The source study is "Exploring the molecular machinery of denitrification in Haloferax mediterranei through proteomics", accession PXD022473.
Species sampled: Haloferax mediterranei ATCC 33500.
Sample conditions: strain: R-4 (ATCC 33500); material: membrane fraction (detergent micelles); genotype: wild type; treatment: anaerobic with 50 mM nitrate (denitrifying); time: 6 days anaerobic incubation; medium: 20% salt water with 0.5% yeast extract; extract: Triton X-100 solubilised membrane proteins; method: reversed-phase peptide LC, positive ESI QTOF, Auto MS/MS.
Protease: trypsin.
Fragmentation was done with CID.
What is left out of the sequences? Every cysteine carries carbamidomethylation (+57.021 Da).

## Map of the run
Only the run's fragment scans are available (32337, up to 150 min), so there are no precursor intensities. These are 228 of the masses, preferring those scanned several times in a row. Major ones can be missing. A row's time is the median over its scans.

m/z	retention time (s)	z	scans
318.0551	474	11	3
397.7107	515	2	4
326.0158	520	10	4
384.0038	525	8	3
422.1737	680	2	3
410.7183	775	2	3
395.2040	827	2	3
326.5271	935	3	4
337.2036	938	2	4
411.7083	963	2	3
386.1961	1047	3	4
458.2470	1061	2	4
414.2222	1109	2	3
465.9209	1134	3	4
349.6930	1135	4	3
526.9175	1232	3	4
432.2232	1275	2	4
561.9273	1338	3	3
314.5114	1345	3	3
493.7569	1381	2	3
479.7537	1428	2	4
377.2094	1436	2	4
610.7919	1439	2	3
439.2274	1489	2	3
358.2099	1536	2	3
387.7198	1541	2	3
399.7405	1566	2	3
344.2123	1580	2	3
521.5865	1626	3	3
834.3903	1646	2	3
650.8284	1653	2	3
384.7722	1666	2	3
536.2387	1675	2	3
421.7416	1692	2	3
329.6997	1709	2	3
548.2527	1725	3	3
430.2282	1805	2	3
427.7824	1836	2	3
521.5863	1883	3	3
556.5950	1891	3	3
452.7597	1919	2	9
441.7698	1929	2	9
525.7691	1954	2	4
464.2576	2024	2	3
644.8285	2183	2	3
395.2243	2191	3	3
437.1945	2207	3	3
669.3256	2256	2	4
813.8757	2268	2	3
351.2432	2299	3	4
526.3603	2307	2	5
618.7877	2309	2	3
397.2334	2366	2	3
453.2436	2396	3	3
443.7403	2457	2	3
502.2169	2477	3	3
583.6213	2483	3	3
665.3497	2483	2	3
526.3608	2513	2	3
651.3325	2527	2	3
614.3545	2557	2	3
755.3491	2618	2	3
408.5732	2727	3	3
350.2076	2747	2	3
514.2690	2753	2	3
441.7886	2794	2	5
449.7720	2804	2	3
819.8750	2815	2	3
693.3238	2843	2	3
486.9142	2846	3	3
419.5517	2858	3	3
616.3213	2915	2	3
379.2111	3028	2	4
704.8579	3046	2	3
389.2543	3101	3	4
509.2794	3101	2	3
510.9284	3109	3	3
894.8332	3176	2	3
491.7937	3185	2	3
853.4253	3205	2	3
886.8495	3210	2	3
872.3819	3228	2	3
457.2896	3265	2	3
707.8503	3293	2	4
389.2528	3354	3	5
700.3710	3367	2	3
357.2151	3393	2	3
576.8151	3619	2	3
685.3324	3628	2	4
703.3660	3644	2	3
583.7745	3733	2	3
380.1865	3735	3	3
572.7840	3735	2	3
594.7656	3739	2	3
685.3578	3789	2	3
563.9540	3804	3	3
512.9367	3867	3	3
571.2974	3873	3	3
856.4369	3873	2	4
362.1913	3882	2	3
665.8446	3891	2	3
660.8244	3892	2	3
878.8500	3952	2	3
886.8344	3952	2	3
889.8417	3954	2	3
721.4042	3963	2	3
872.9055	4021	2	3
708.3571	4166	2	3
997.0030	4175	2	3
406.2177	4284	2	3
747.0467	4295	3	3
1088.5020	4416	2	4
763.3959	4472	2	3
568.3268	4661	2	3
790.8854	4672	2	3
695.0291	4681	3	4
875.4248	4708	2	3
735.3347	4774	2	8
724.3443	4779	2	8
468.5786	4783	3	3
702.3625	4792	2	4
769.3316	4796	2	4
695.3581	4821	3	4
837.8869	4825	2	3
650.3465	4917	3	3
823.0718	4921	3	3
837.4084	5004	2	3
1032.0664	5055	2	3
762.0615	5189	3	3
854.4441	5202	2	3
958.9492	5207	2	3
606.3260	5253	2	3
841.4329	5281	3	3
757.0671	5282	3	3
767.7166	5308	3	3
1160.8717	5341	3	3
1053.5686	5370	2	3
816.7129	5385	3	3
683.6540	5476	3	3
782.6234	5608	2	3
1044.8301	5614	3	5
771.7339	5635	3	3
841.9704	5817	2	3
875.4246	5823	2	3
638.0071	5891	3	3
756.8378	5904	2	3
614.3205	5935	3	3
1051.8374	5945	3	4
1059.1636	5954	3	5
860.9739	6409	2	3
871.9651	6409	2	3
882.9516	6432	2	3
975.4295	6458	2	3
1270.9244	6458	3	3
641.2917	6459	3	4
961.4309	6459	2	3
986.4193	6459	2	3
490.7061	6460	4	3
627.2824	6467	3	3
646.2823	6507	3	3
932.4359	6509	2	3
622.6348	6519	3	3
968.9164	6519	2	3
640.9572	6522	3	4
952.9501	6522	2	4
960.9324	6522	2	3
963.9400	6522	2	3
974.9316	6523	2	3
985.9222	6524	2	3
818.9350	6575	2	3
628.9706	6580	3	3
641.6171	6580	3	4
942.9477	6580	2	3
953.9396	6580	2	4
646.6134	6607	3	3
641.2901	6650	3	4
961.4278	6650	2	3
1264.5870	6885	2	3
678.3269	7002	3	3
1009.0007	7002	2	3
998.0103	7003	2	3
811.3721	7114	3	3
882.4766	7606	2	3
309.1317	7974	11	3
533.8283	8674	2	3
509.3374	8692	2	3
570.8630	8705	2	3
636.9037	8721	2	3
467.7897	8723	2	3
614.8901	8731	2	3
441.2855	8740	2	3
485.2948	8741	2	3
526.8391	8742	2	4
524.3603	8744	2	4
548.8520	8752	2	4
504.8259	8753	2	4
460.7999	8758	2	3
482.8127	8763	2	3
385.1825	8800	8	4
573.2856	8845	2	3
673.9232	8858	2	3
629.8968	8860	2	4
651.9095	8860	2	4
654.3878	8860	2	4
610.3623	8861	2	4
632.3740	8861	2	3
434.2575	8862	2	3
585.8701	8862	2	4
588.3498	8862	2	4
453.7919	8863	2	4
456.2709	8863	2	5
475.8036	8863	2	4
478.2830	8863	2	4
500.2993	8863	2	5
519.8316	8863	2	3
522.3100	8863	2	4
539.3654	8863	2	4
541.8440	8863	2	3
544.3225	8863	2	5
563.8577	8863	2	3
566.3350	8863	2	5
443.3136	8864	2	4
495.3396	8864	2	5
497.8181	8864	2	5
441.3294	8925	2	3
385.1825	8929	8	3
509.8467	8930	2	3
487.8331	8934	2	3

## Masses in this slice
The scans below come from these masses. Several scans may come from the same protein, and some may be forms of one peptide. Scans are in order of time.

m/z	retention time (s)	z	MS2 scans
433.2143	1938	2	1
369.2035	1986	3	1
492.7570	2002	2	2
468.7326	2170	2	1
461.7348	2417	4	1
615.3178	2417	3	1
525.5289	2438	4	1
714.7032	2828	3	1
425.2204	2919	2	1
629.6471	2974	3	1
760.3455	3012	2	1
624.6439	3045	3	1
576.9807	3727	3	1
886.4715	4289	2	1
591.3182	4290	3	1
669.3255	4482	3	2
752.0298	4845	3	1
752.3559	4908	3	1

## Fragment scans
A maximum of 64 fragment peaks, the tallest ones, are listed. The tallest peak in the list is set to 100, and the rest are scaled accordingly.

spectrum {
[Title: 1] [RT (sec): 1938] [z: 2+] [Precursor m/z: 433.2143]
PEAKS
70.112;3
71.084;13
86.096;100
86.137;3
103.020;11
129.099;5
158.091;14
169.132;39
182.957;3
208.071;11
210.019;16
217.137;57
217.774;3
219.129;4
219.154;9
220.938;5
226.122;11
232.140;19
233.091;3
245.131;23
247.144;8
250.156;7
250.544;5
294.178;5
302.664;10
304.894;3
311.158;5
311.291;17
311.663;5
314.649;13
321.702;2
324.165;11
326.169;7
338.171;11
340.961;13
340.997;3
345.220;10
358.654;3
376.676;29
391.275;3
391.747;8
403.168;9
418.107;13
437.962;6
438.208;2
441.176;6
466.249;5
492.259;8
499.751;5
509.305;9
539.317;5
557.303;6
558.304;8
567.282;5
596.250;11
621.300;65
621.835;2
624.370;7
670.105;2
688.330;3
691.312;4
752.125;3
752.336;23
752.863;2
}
Peak labels:
- 232.140: y2
- 345.220: y3
- 492.259: y4
- 621.300: y5
- 311.158: y5++
- 752.336: y6
- 376.676: y6++
- 245.131: b2
- 691.312: b6
- 158.091: y1-NH3
- 557.303: y5-CH4SO
- 217.137: a2
- 86.096: imm(L/I)
Hits:
* LMEM(ox)LGR (highly likely)
From: Uncharacterized protein (BM92_12770, M0IVX8)

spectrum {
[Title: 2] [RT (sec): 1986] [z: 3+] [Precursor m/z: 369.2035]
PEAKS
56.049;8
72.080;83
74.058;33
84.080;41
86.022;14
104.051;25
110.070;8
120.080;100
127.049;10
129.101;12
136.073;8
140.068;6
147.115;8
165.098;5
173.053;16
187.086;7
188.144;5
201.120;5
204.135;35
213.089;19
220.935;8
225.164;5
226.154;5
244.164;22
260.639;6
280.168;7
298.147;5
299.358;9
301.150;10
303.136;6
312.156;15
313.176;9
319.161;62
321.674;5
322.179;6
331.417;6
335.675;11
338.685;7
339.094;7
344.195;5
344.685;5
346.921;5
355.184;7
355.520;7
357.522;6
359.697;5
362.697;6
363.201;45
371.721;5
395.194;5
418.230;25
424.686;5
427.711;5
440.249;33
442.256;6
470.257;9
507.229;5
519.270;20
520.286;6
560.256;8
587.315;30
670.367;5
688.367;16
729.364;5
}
Peak labels:
- 147.115: y1
- 204.135: y2
- 319.161: y3
- 418.230: y4
- 519.270: y5
- 226.154: b2
- 440.249: b4
- 587.315: b5
- 688.367: b6
- 344.685: b6++
- 129.101: y1-H2O
- 301.150: y3-H2O
- 670.367: b6-H2O
- 335.675: b6-H2O++
- 363.201: precursor-H2O+++
- 312.156: int. PDV
- 72.080: imm(V)
- 84.080: imm(K-NH3)
- 120.080: imm(F)
Hits:
* KPDVFTVN(deam)GK (almost certain)
From: Membrane protein (aniA, I3R6M2)

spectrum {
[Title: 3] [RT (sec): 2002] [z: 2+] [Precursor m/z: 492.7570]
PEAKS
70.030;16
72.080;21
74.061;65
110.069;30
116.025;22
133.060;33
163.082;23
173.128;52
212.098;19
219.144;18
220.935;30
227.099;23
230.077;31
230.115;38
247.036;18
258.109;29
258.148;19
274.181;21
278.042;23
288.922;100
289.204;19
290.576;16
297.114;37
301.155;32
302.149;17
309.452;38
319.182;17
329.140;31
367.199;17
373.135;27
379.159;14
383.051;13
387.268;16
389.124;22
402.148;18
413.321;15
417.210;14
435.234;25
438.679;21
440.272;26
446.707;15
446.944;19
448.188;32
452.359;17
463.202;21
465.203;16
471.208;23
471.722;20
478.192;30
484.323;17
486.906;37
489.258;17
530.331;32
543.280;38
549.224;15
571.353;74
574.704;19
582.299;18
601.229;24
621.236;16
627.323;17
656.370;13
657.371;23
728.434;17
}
Peak labels:
- 543.280: y5
- 656.370: y6
- 230.077: b3
- 329.140: b4
- 72.080: imm(V)
Hits:
* DGGVIPEAAR (highly likely)
From: Membrane protein (aniA, I3R6M2)

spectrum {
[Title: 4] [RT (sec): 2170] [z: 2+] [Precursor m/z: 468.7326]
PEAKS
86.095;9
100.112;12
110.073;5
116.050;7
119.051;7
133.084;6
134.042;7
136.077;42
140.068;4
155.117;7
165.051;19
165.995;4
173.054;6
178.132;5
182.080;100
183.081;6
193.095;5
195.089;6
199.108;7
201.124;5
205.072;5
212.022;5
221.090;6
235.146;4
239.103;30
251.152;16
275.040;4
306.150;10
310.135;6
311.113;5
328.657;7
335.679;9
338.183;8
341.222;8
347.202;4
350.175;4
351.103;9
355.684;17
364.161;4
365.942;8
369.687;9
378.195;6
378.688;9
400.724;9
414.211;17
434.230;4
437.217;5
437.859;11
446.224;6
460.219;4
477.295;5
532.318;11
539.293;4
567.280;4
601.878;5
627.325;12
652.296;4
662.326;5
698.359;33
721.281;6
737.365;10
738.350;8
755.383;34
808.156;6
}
Peak labels:
- 182.080: y1
- 239.103: y2
- 310.135: y3
- 251.152: b2
- 414.211: b3
- 627.325: b5
- 698.359: b6
- 755.383: b7
- 378.195: b7++
- 221.090: y2-H2O
- 737.365: b7-H2O
- 738.350: b7-NH3
- 369.687: b7-NH3++
- 460.219: precursor-NH3++
- 86.095: imm(L/I)
- 110.073: imm(H)
- 136.077: imm(Y)
Hits:
* LHYVNAGY (highly likely)
From: Membrane protein (aniA, I3R6M2)

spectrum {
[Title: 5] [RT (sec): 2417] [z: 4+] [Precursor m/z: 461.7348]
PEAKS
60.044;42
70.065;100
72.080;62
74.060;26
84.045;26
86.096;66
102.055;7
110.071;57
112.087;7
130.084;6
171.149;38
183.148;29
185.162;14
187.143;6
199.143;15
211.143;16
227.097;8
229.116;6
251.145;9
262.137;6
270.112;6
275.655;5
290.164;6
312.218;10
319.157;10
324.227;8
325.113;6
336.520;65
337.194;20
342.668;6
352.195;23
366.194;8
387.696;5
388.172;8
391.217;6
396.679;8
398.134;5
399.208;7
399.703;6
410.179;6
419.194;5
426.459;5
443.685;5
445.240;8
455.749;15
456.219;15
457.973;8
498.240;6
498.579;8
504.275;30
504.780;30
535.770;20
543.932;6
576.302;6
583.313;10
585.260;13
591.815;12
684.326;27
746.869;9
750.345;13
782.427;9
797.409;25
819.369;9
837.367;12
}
Peak labels:
- 74.060: y1++
- 262.137: y2
- 319.157: y3
- 456.219: y4
- 585.260: y5
- 684.326: y6
- 342.668: y6++
- 797.409: y7
- 399.208: y7++
- 455.749: y8++
- 504.275: y9++
- 336.520: y9+++
- 576.302: y11++
- 746.869: y14++
- 498.240: y14+++
- 543.932: y15+++
- 352.195: b3
- 750.345: b7
- 837.367: b8
- 419.194: b8++
- 130.084: y1-NH3
- 819.369: b8-H2O
- 410.179: b8-H2O++
- 187.143: a2
- 183.148: int. PI-CO
- 211.143: int. PI
- 229.116: int. VE
- 324.227: int. PII
- 60.044: imm(S)
- 70.065: imm(P)
- 72.080: imm(V)
- 84.045: imm(E-H2O)
- 86.096: imm(L/I)
- 102.055: imm(E)
- 110.071: imm(H)
- 498.579: y14+++ iso1
- 504.780: y9++ iso1
Hits:
* TLHPEDGSPIIVEHGDK (almost certain)
From: Membrane protein (aniA, I3R6M2)

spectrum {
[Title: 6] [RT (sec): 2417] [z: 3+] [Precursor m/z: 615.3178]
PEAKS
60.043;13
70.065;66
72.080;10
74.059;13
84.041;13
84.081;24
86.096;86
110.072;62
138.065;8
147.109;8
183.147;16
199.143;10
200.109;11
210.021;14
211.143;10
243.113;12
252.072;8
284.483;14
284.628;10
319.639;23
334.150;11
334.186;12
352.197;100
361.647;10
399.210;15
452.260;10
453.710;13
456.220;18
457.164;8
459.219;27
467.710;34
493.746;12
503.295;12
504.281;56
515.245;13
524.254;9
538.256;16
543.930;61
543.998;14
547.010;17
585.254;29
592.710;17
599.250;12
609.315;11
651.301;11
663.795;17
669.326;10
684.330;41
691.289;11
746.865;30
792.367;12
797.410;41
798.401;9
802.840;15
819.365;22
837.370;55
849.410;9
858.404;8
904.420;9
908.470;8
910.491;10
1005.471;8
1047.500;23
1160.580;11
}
Same neutral mass as scan 5, in a different charge state and at about the same time. Shared peaks include scan 5's y4, y5, y6, y7, y7++, y9++, y14++ and y15+++.
Peak labels:
- 147.109: y1
- 74.059: y1++
- 456.220: y4
- 585.254: y5
- 684.330: y6
- 797.410: y7
- 399.210: y7++
- 910.491: y8
- 504.281: y9++
- 746.865: y14++
- 543.930: y15+++
- 352.197: b3
- 837.370: b8
- 467.710: b9++
- 1047.500: b10
- 524.254: b10++
- 1160.580: b11
- 849.410: b16++
- 334.150: y6-NH3++
- 334.186: b3-H2O
- 819.365: b8-H2O
- 515.245: b10-H2O++
- 609.315: precursor-H2O+++
- 183.147: int. PI-CO
- 211.143: int. PI
- 60.043: imm(S)
- 70.065: imm(P)
- 72.080: imm(V)
- 84.081: imm(K-NH3)
- 86.096: imm(L/I)
- 110.072: imm(H)
Hits:
* TLHPEDGSPIIVEHGDK (highly likely)
From: Membrane protein (aniA, I3R6M2)

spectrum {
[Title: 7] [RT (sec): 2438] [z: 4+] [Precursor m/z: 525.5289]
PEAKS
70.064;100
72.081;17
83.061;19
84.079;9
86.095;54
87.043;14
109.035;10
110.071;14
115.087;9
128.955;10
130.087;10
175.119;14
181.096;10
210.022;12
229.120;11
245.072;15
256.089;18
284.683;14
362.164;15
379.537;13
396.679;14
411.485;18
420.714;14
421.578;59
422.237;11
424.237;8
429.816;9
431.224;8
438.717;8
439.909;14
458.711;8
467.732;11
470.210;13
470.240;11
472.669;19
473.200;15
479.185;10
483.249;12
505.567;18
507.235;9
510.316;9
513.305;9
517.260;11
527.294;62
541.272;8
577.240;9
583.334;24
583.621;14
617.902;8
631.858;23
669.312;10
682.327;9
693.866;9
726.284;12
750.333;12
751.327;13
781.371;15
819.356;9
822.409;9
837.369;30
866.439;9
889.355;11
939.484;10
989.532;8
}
Relative to scan 6, this peptide measures about 255.15 Da heavier. Recurring here: that scan's b8. Shifted by that mass, divided by the ion's charge: scan 6's y6 to 939.484 (y8 here), y9++ to 631.858 (y11++ here).
Peak labels:
- 175.119: y1
- 420.714: y7++
- 939.484: y8
- 583.334: y10++
- 631.858: y11++
- 421.578: y11+++
- 750.333: b7
- 837.369: b8
- 822.409: y7-H2O
- 819.356: b8-H2O
- 458.711: b9-H2O++
- 479.185: int. HPED
- 70.064: imm(P)
- 72.081: imm(V)
- 84.079: imm(K-NH3)
- 86.095: imm(L/I)
- 110.071: imm(H)
Hits:
* TLHPEDGSPIIVEHGDKVR (highly likely)
From: Membrane protein (aniA, I3R6M2)

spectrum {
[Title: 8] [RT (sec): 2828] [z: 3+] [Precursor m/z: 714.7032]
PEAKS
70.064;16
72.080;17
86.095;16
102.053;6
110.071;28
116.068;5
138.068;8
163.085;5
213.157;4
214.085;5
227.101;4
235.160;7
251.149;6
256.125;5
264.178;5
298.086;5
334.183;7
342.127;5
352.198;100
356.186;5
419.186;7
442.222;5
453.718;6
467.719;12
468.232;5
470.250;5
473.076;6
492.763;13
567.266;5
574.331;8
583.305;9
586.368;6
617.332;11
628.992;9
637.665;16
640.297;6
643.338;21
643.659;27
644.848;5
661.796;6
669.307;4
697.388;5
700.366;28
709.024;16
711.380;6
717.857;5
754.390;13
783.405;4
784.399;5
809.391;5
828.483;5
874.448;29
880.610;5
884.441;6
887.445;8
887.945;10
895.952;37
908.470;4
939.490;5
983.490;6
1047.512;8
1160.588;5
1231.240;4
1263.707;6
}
Peak labels:
- 617.332: y5
- 754.390: y6
- 442.222: y7++
- 895.952: y16++
- 352.198: b3
- 419.186: b8++
- 467.719: b9++
- 1047.512: b10
- 1160.588: b11
- 644.848: y11-NH3++
- 887.445: y16-NH3++
- 334.183: b3-H2O
- 709.024: precursor-NH3+++
- 213.157: int. IV
- 227.101: int. PE
- 251.149: int. LH
- 342.127: int. PED
- 70.064: imm(P)
- 72.080: imm(V)
- 86.095: imm(L/I)
- 110.071: imm(H)
- 887.945: y16-NH3++ iso1
Hits:
* TLHPEDGSPIIVEHGDK(carb)VR (less likely)
From: Membrane protein (aniA, I3R6M2), if the peptide is right

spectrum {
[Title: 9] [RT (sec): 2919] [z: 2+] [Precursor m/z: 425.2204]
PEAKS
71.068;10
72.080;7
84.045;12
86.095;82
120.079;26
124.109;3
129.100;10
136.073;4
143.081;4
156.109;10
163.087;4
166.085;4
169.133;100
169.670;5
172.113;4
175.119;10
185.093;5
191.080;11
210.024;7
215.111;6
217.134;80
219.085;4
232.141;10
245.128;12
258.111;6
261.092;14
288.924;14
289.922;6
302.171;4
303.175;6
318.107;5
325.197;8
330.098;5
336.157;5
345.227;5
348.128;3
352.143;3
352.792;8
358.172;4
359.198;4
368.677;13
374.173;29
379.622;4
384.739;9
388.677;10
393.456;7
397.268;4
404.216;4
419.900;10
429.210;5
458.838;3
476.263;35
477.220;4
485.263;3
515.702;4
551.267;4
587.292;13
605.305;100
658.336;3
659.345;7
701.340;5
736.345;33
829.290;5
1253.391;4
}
Relative to scan 1, the neutral mass is about 15.99 Da lighter. Shared peaks include scan 1's b2, y2 and y3. Shifted by that mass, divided by the ion's charge: scan 1's y4 to 476.263, y5 to 605.305, y6 to 736.345, y6++ to 368.677.
Peak labels:
- 175.119: y1
- 232.141: y2
- 345.227: y3
- 476.263: y4
- 605.305: y5
- 736.345: y6
- 368.677: y6++
- 245.128: b2
- 374.173: b3
- 215.111: y2-NH3
- 587.292: y5-H2O
- 217.134: a2
- 261.092: int. ME
- 84.045: imm(E-H2O)
- 86.095: imm(L/I)
Hits:
* LMEMLGR (almost certain)
From: Uncharacterized protein (BM92_12770, M0IVX8)

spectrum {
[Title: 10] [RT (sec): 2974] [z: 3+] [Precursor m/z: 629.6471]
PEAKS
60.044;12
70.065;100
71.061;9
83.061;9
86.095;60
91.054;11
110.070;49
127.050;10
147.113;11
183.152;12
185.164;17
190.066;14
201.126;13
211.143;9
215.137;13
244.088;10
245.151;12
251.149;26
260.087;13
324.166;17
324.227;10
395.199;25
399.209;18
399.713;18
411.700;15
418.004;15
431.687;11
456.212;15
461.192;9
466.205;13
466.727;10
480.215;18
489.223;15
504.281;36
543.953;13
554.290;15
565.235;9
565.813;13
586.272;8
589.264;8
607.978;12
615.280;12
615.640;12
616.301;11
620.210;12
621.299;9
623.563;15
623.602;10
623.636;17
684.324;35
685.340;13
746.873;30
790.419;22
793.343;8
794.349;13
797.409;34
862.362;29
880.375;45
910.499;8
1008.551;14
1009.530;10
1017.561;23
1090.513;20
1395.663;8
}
Compared with scan 6, this peptide measures about 42.99 Da heavier. Shared peaks include scan 6's y1, y4, y6, y7, y7++, y8, y9++ and y14++. Shifted by that mass: that scan's b8 to 880.375.
Peak labels:
- 147.113: y1
- 456.212: y4
- 684.324: y6
- 797.409: y7
- 399.209: y7++
- 910.499: y8
- 504.281: y9++
- 1395.663: y13
- 746.873: y14++
- 395.199: b3
- 621.299: b5
- 793.343: b7
- 880.375: b8
- 489.223: b9++
- 1090.513: b10
- 862.362: b8-H2O
- 431.687: b8-H2O++
- 480.215: b9-H2O++
- 623.636: precursor-H2O+++
- 211.143: int. PI
- 251.149: int. LH
- 260.087: int. DGS
- 324.227: int. PII
- 60.044: imm(S)
- 70.065: imm(P)
- 86.095: imm(L/I)
- 110.070: imm(H)
- 399.713: y7++ iso1
Hits:
* (carb)-TLHPEDGSPIIVEHGDK (more likely than not)
From: Membrane protein (aniA, I3R6M2), if the peptide is right

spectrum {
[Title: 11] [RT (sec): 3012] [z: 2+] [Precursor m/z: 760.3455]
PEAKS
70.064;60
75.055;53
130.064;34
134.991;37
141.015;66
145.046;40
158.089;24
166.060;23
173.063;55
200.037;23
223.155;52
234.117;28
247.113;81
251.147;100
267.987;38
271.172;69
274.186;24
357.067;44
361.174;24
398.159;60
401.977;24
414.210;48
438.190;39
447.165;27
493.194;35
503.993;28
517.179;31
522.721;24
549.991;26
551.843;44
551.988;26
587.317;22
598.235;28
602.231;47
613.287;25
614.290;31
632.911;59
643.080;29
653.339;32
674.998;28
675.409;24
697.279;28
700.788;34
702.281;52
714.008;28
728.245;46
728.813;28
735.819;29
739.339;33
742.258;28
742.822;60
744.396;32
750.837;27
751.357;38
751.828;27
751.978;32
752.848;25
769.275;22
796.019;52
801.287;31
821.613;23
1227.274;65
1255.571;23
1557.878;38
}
Peak labels: nothing assigned
Hits: unknown

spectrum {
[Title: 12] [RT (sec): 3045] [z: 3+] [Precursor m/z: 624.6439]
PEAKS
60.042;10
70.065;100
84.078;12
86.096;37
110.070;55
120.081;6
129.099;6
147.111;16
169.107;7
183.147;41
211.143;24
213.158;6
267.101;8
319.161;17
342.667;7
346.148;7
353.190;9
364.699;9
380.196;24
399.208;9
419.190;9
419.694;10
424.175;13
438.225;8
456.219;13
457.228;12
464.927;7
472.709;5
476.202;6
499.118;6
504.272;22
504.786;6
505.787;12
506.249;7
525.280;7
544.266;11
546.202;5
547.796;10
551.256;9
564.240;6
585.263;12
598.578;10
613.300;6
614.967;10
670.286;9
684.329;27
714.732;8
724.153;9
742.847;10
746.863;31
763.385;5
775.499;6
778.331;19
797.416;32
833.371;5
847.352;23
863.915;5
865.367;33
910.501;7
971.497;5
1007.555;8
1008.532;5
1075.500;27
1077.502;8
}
Against scan 6, this peptide measures about 27.98 Da heavier. Recurring here: scan 6's y4, y5, y6, y7, y7++, y8, y9++ and y14++. Moved by the same mass: scan 6's b8 to 865.367, b10 to 1075.500.
Peak labels:
- 147.111: y1
- 319.161: y3
- 456.219: y4
- 585.263: y5
- 684.329: y6
- 342.667: y6++
- 797.416: y7
- 399.208: y7++
- 910.501: y8
- 1007.555: y9
- 504.272: y9++
- 547.796: y10++
- 746.863: y14++
- 380.196: b3
- 778.331: b7
- 865.367: b8
- 1075.500: b10
- 847.352: b8-H2O
- 424.175: b8-H2O++
- 472.709: b9-H2O++
- 183.147: int. PI-CO
- 211.143: int. PI
- 213.158: int. IV
- 70.065: imm(P)
- 86.096: imm(L/I)
- 110.070: imm(H)
Hits:
* (fo)-TLHPEDGSPIIVEHGDK (about even)
* T(fo)LHPEDGSPIIVEHGDK (less likely)
From: Membrane protein (aniA, I3R6M2)

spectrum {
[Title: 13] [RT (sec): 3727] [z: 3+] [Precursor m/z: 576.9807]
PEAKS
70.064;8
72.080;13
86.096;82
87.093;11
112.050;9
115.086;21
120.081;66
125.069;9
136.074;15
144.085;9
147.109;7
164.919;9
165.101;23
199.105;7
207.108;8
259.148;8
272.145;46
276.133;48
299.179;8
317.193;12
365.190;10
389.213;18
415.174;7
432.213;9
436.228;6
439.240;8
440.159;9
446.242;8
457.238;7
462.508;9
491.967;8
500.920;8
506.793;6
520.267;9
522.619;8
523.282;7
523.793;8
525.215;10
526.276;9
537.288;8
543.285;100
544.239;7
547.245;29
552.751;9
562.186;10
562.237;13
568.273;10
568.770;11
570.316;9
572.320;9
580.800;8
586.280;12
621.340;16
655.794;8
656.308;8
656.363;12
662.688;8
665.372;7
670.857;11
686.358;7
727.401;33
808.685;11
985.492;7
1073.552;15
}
Against scan 3, the neutral mass is about 744.42 Da heavier. The peaks in common include that scan's y5 and y6. Moved by the same mass: that scan's b4 to 1073.552 (b10 here).
Peak labels:
- 317.193: y3
- 446.242: y4
- 543.285: y5
- 272.145: y5++
- 656.363: y6
- 670.857: y13++
- 727.401: y14++
- 276.133: b2
- 389.213: b3
- 1073.552: b10
- 537.288: b10++
- 299.179: y3-H2O
- 70.064: imm(P)
- 72.080: imm(V)
- 86.096: imm(L/I)
- 120.081: imm(F)
Hits:
* FQLVEKDGGVIPEAAR (highly likely)
From: Membrane protein (aniA, I3R6M2)

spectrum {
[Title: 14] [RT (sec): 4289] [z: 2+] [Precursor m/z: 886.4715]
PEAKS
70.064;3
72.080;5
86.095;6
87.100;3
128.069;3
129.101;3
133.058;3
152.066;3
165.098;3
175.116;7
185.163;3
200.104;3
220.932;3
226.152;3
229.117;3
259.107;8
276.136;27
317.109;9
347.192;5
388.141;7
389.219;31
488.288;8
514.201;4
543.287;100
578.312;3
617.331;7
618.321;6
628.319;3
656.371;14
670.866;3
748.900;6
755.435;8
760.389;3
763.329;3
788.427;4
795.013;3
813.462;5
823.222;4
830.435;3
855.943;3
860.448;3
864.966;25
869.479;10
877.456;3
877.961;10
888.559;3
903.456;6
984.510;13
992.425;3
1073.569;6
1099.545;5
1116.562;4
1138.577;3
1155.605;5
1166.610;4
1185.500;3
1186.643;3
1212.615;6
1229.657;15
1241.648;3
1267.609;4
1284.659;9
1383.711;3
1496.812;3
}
Compared with scan 13, the neutral mass is about 43.01 Da heavier. Shared peaks include scan 13's b2, b3, y5 and y6. Shifted by that mass, divided by the ion's charge: scan 13's b10 to 1116.562, y14++ to 748.900.
Peak labels:
- 175.116: y1
- 543.287: y5
- 656.371: y6
- 755.435: y7
- 869.479: y9
- 984.510: y10
- 1155.605: y11
- 578.312: y11++
- 1284.659: y12
- 1383.711: y13
- 1496.812: y14
- 748.900: y14++
- 276.136: b2
- 389.219: b3
- 488.288: b4
- 617.331: b5
- 788.427: b6
- 903.456: b7
- 1116.562: b10
- 1229.657: b11
- 1138.577: y11-NH3
- 1267.609: y12-NH3
- 259.107: b2-NH3
- 1099.545: b10-NH3
- 1212.615: b11-NH3
- 877.456: precursor-H2O++
- 877.961: precursor-NH3++
- 229.117: int. VE
- 70.064: imm(P)
- 72.080: imm(V)
- 86.095: imm(L/I)
Hits:
* FQLVEK(carb)DGGVIPEAAR (highly likely)
From: Membrane protein (aniA, I3R6M2)

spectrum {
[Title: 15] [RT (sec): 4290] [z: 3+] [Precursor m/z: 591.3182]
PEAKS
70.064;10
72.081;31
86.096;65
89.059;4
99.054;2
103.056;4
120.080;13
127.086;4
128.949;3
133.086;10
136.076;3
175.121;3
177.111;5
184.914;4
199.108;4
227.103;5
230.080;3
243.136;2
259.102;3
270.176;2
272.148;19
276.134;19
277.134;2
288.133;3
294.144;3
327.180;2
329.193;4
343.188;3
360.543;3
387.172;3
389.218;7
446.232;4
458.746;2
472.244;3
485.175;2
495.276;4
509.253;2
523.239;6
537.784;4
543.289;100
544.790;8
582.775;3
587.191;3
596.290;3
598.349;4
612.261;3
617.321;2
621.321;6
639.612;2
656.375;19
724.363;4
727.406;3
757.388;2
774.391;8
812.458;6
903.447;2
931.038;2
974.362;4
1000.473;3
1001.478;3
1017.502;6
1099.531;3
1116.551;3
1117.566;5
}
Same neutral mass as scan 14, at another charge and at about the same time. The peaks in common include that scan's b2, b3, b5, b7, b10, y1, y5 and y6.
Peak labels:
- 175.121: y1
- 446.232: y4
- 543.289: y5
- 272.148: y5++
- 656.375: y6
- 812.458: y8
- 276.134: b2
- 389.218: b3
- 617.321: b5
- 903.447: b7
- 1017.502: b9
- 509.253: b9++
- 1116.551: b10
- 1000.473: b9-NH3
- 1099.531: b10-NH3
- 199.108: int. PE-CO
- 227.103: int. PE
- 70.064: imm(P)
- 72.081: imm(V)
- 86.096: imm(L/I)
- 120.080: imm(F)
- 1001.478: b9-NH3 iso1
Hits:
* FQLVEK(carb)DGGVIPEAAR (more likely than not)
From: Membrane protein (aniA, I3R6M2), if the peptide is right

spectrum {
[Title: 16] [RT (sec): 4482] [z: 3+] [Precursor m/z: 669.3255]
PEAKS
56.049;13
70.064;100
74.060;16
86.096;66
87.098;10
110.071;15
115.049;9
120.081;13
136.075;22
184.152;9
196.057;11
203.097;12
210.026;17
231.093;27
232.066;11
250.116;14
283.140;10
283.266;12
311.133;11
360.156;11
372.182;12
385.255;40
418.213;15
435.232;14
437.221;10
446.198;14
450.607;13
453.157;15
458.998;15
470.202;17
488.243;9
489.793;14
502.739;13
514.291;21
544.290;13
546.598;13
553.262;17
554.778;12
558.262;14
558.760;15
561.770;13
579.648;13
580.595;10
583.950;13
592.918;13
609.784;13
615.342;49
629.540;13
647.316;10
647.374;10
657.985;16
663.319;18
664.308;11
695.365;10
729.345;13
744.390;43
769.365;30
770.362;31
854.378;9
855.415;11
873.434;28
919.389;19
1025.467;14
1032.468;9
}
Peak labels:
- 385.255: y3
- 514.291: y4
- 615.342: y5
- 744.390: y6
- 873.434: y7
- 437.221: y7++
- 544.290: y9++
- 919.389: b8
- 1032.468: b9
- 855.415: y7-H2O
- 729.345: b6-H2O
- 558.262: b10-H2O++
- 663.319: precursor-H2O+++
- 70.064: imm(P)
- 74.060: imm(T)
- 86.096: imm(L/I)
- 110.071: imm(H)
- 120.081: imm(F)
- 136.075: imm(Y)
- 87.098: imm(L/I) iso1
- 558.760: b10-H2O++ iso1
Hits:
* GFEHLYDGLTEETEPLR (highly likely)
From: Uncharacterized protein (BM92_12770, M0IVX8)

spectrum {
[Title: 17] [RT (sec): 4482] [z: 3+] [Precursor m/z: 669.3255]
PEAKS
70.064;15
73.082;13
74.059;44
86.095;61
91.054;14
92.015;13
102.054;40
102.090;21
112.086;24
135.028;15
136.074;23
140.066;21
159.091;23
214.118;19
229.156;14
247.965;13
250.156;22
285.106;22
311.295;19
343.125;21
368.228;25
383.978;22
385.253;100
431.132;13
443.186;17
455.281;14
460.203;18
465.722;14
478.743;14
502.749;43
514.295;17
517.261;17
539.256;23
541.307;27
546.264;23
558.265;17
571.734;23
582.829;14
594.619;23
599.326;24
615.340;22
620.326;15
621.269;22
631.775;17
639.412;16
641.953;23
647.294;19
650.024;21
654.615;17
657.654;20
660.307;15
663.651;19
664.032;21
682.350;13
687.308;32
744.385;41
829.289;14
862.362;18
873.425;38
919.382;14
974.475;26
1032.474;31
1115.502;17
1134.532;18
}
Same precursor as scan 16 and at about the same time. Recurring here: scan 16's b8, b9, y3, y4, y5, y6 and y7.
Peak labels:
- 385.253: y3
- 514.295: y4
- 615.340: y5
- 744.385: y6
- 873.425: y7
- 974.475: y8
- 862.362: b7
- 919.382: b8
- 460.203: b8++
- 1032.474: b9
- 631.775: b11++
- 368.228: y3-NH3
- 1115.502: b10-H2O
- 558.265: b10-H2O++
- 687.308: b12-H2O++
- 663.651: precursor-NH3+++
- 70.064: imm(P)
- 74.059: imm(T)
- 86.095: imm(L/I)
- 102.054: imm(E)
- 112.086: imm(R-NH3)
- 136.074: imm(Y)
Hits:
* GFEHLYDGLTEETEPLR (almost certain)
From: Uncharacterized protein (BM92_12770, M0IVX8)

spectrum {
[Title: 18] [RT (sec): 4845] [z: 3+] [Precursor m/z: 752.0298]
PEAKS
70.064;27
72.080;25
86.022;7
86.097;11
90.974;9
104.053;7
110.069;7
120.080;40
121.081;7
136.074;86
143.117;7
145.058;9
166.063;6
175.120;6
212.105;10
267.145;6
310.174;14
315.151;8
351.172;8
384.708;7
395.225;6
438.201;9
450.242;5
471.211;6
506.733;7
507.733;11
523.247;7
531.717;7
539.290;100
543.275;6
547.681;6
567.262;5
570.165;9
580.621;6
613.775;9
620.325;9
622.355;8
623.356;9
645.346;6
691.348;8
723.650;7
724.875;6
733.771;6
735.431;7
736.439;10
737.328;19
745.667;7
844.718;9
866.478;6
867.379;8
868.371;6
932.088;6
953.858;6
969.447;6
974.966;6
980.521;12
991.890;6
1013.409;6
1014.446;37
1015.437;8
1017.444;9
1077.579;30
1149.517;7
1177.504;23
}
Peak labels:
- 310.174: y2
- 622.355: y6
- 735.431: y7
- 866.478: y8
- 980.521: y10
- 1077.579: y11
- 539.290: y11++
- 351.172: b3
- 450.242: b4
- 867.379: b8
- 1014.446: b9
- 507.733: b9++
- 1177.504: b10
- 1149.517: a10
- 70.064: imm(P)
- 72.080: imm(V)
- 86.097: imm(L/I)
- 104.053: imm(M)
- 110.069: imm(H)
- 120.080: imm(F)
- 136.074: imm(Y)
- 121.081: imm(F) iso1
Hits:
* VNHVMNGDFYPGGMLGGVVYK (almost certain)
From: Membrane protein (aniA, I3R6M2)

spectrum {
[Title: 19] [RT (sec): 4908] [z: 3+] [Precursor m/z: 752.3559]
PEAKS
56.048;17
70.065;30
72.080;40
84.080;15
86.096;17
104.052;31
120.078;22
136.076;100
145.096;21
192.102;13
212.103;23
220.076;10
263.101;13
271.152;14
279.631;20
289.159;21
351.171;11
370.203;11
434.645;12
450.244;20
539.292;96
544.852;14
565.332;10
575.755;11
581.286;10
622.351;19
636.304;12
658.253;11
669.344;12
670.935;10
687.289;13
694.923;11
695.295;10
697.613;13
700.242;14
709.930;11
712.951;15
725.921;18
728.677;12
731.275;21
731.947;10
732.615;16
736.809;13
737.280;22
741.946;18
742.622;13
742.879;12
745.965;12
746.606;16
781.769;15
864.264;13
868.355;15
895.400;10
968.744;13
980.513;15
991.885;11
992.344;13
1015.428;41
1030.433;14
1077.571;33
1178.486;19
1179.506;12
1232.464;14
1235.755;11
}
Against scan 18, this peptide measures about 0.98 Da heavier. The peaks in common include scan 18's b3, b4, y6, y10, y11 and y11++. Moved by the same mass: that scan's b8 to 868.355, b9 to 1015.428, b10 to 1178.486.
Peak labels:
- 565.332: y5
- 622.351: y6
- 980.513: y10
- 1077.571: y11
- 539.292: y11++
- 351.171: b3
- 450.244: b4
- 581.286: b5
- 868.355: b8
- 1015.428: b9
- 1178.486: b10
- 695.295: b13++
- 212.103: int. PGG
- 263.101: int. DF
- 70.065: imm(P)
- 72.080: imm(V)
- 84.080: imm(K-NH3)
- 86.096: imm(L/I)
- 104.052: imm(M)
- 120.078: imm(F)
- 136.076: imm(Y)
Hits:
* VNHVMN(deam)GDFYPGGMLGGVVYK (highly likely)
From: Membrane protein (aniA, I3R6M2)

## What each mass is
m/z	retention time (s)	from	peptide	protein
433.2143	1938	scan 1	LMEM(ox)LGR	Uncharacterized protein (M0IVX8)
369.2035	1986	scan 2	KPDVFTVN(deam)GK	aniA
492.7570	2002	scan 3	DGGVIPEAAR	aniA
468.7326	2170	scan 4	LHYVNAGY	aniA
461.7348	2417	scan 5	TLHPEDGSPIIVEHGDK	aniA
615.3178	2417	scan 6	TLHPEDGSPIIVEHGDK	aniA
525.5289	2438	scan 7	TLHPEDGSPIIVEHGDKVR	aniA
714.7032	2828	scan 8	TLHPEDGSPIIVEHGDK(carb)VR (only a guess)	aniA, if the peptide is right
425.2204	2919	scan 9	LMEMLGR	Uncharacterized protein (M0IVX8)
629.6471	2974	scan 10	(carb)-TLHPEDGSPIIVEHGDK (uncertain)	aniA, if the peptide is right
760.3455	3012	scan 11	unknown	-
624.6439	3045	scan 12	(fo)-TLHPEDGSPIIVEHGDK (site uncertain)	aniA
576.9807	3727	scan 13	FQLVEKDGGVIPEAAR	aniA
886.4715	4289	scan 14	FQLVEK(carb)DGGVIPEAAR	aniA
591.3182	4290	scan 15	FQLVEK(carb)DGGVIPEAAR (uncertain)	aniA, if the peptide is right
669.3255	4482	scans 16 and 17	GFEHLYDGLTEETEPLR	Uncharacterized protein (M0IVX8)
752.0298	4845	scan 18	VNHVMNGDFYPGGMLGGVVYK	aniA
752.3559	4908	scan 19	VNHVMN(deam)GDFYPGGMLGGVVYK	aniA

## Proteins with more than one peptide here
- Scans 1, 9, 16 and 17: 2 peptides of Uncharacterized protein (BM92_12770, M0IVX8). These scans cover residues 15-31 and 34-40 of its 78 residues.
- Scans 2, 3, 4, 5, 6, 7, 12, 13, 14, 18 and 19: 7 peptides of Membrane protein (aniA, I3R6M2). These scans cover residues 245-254, 259-285, 297-312 and 346-366 of its 386 residues. Scans 8, 10 and 15 may belong here too.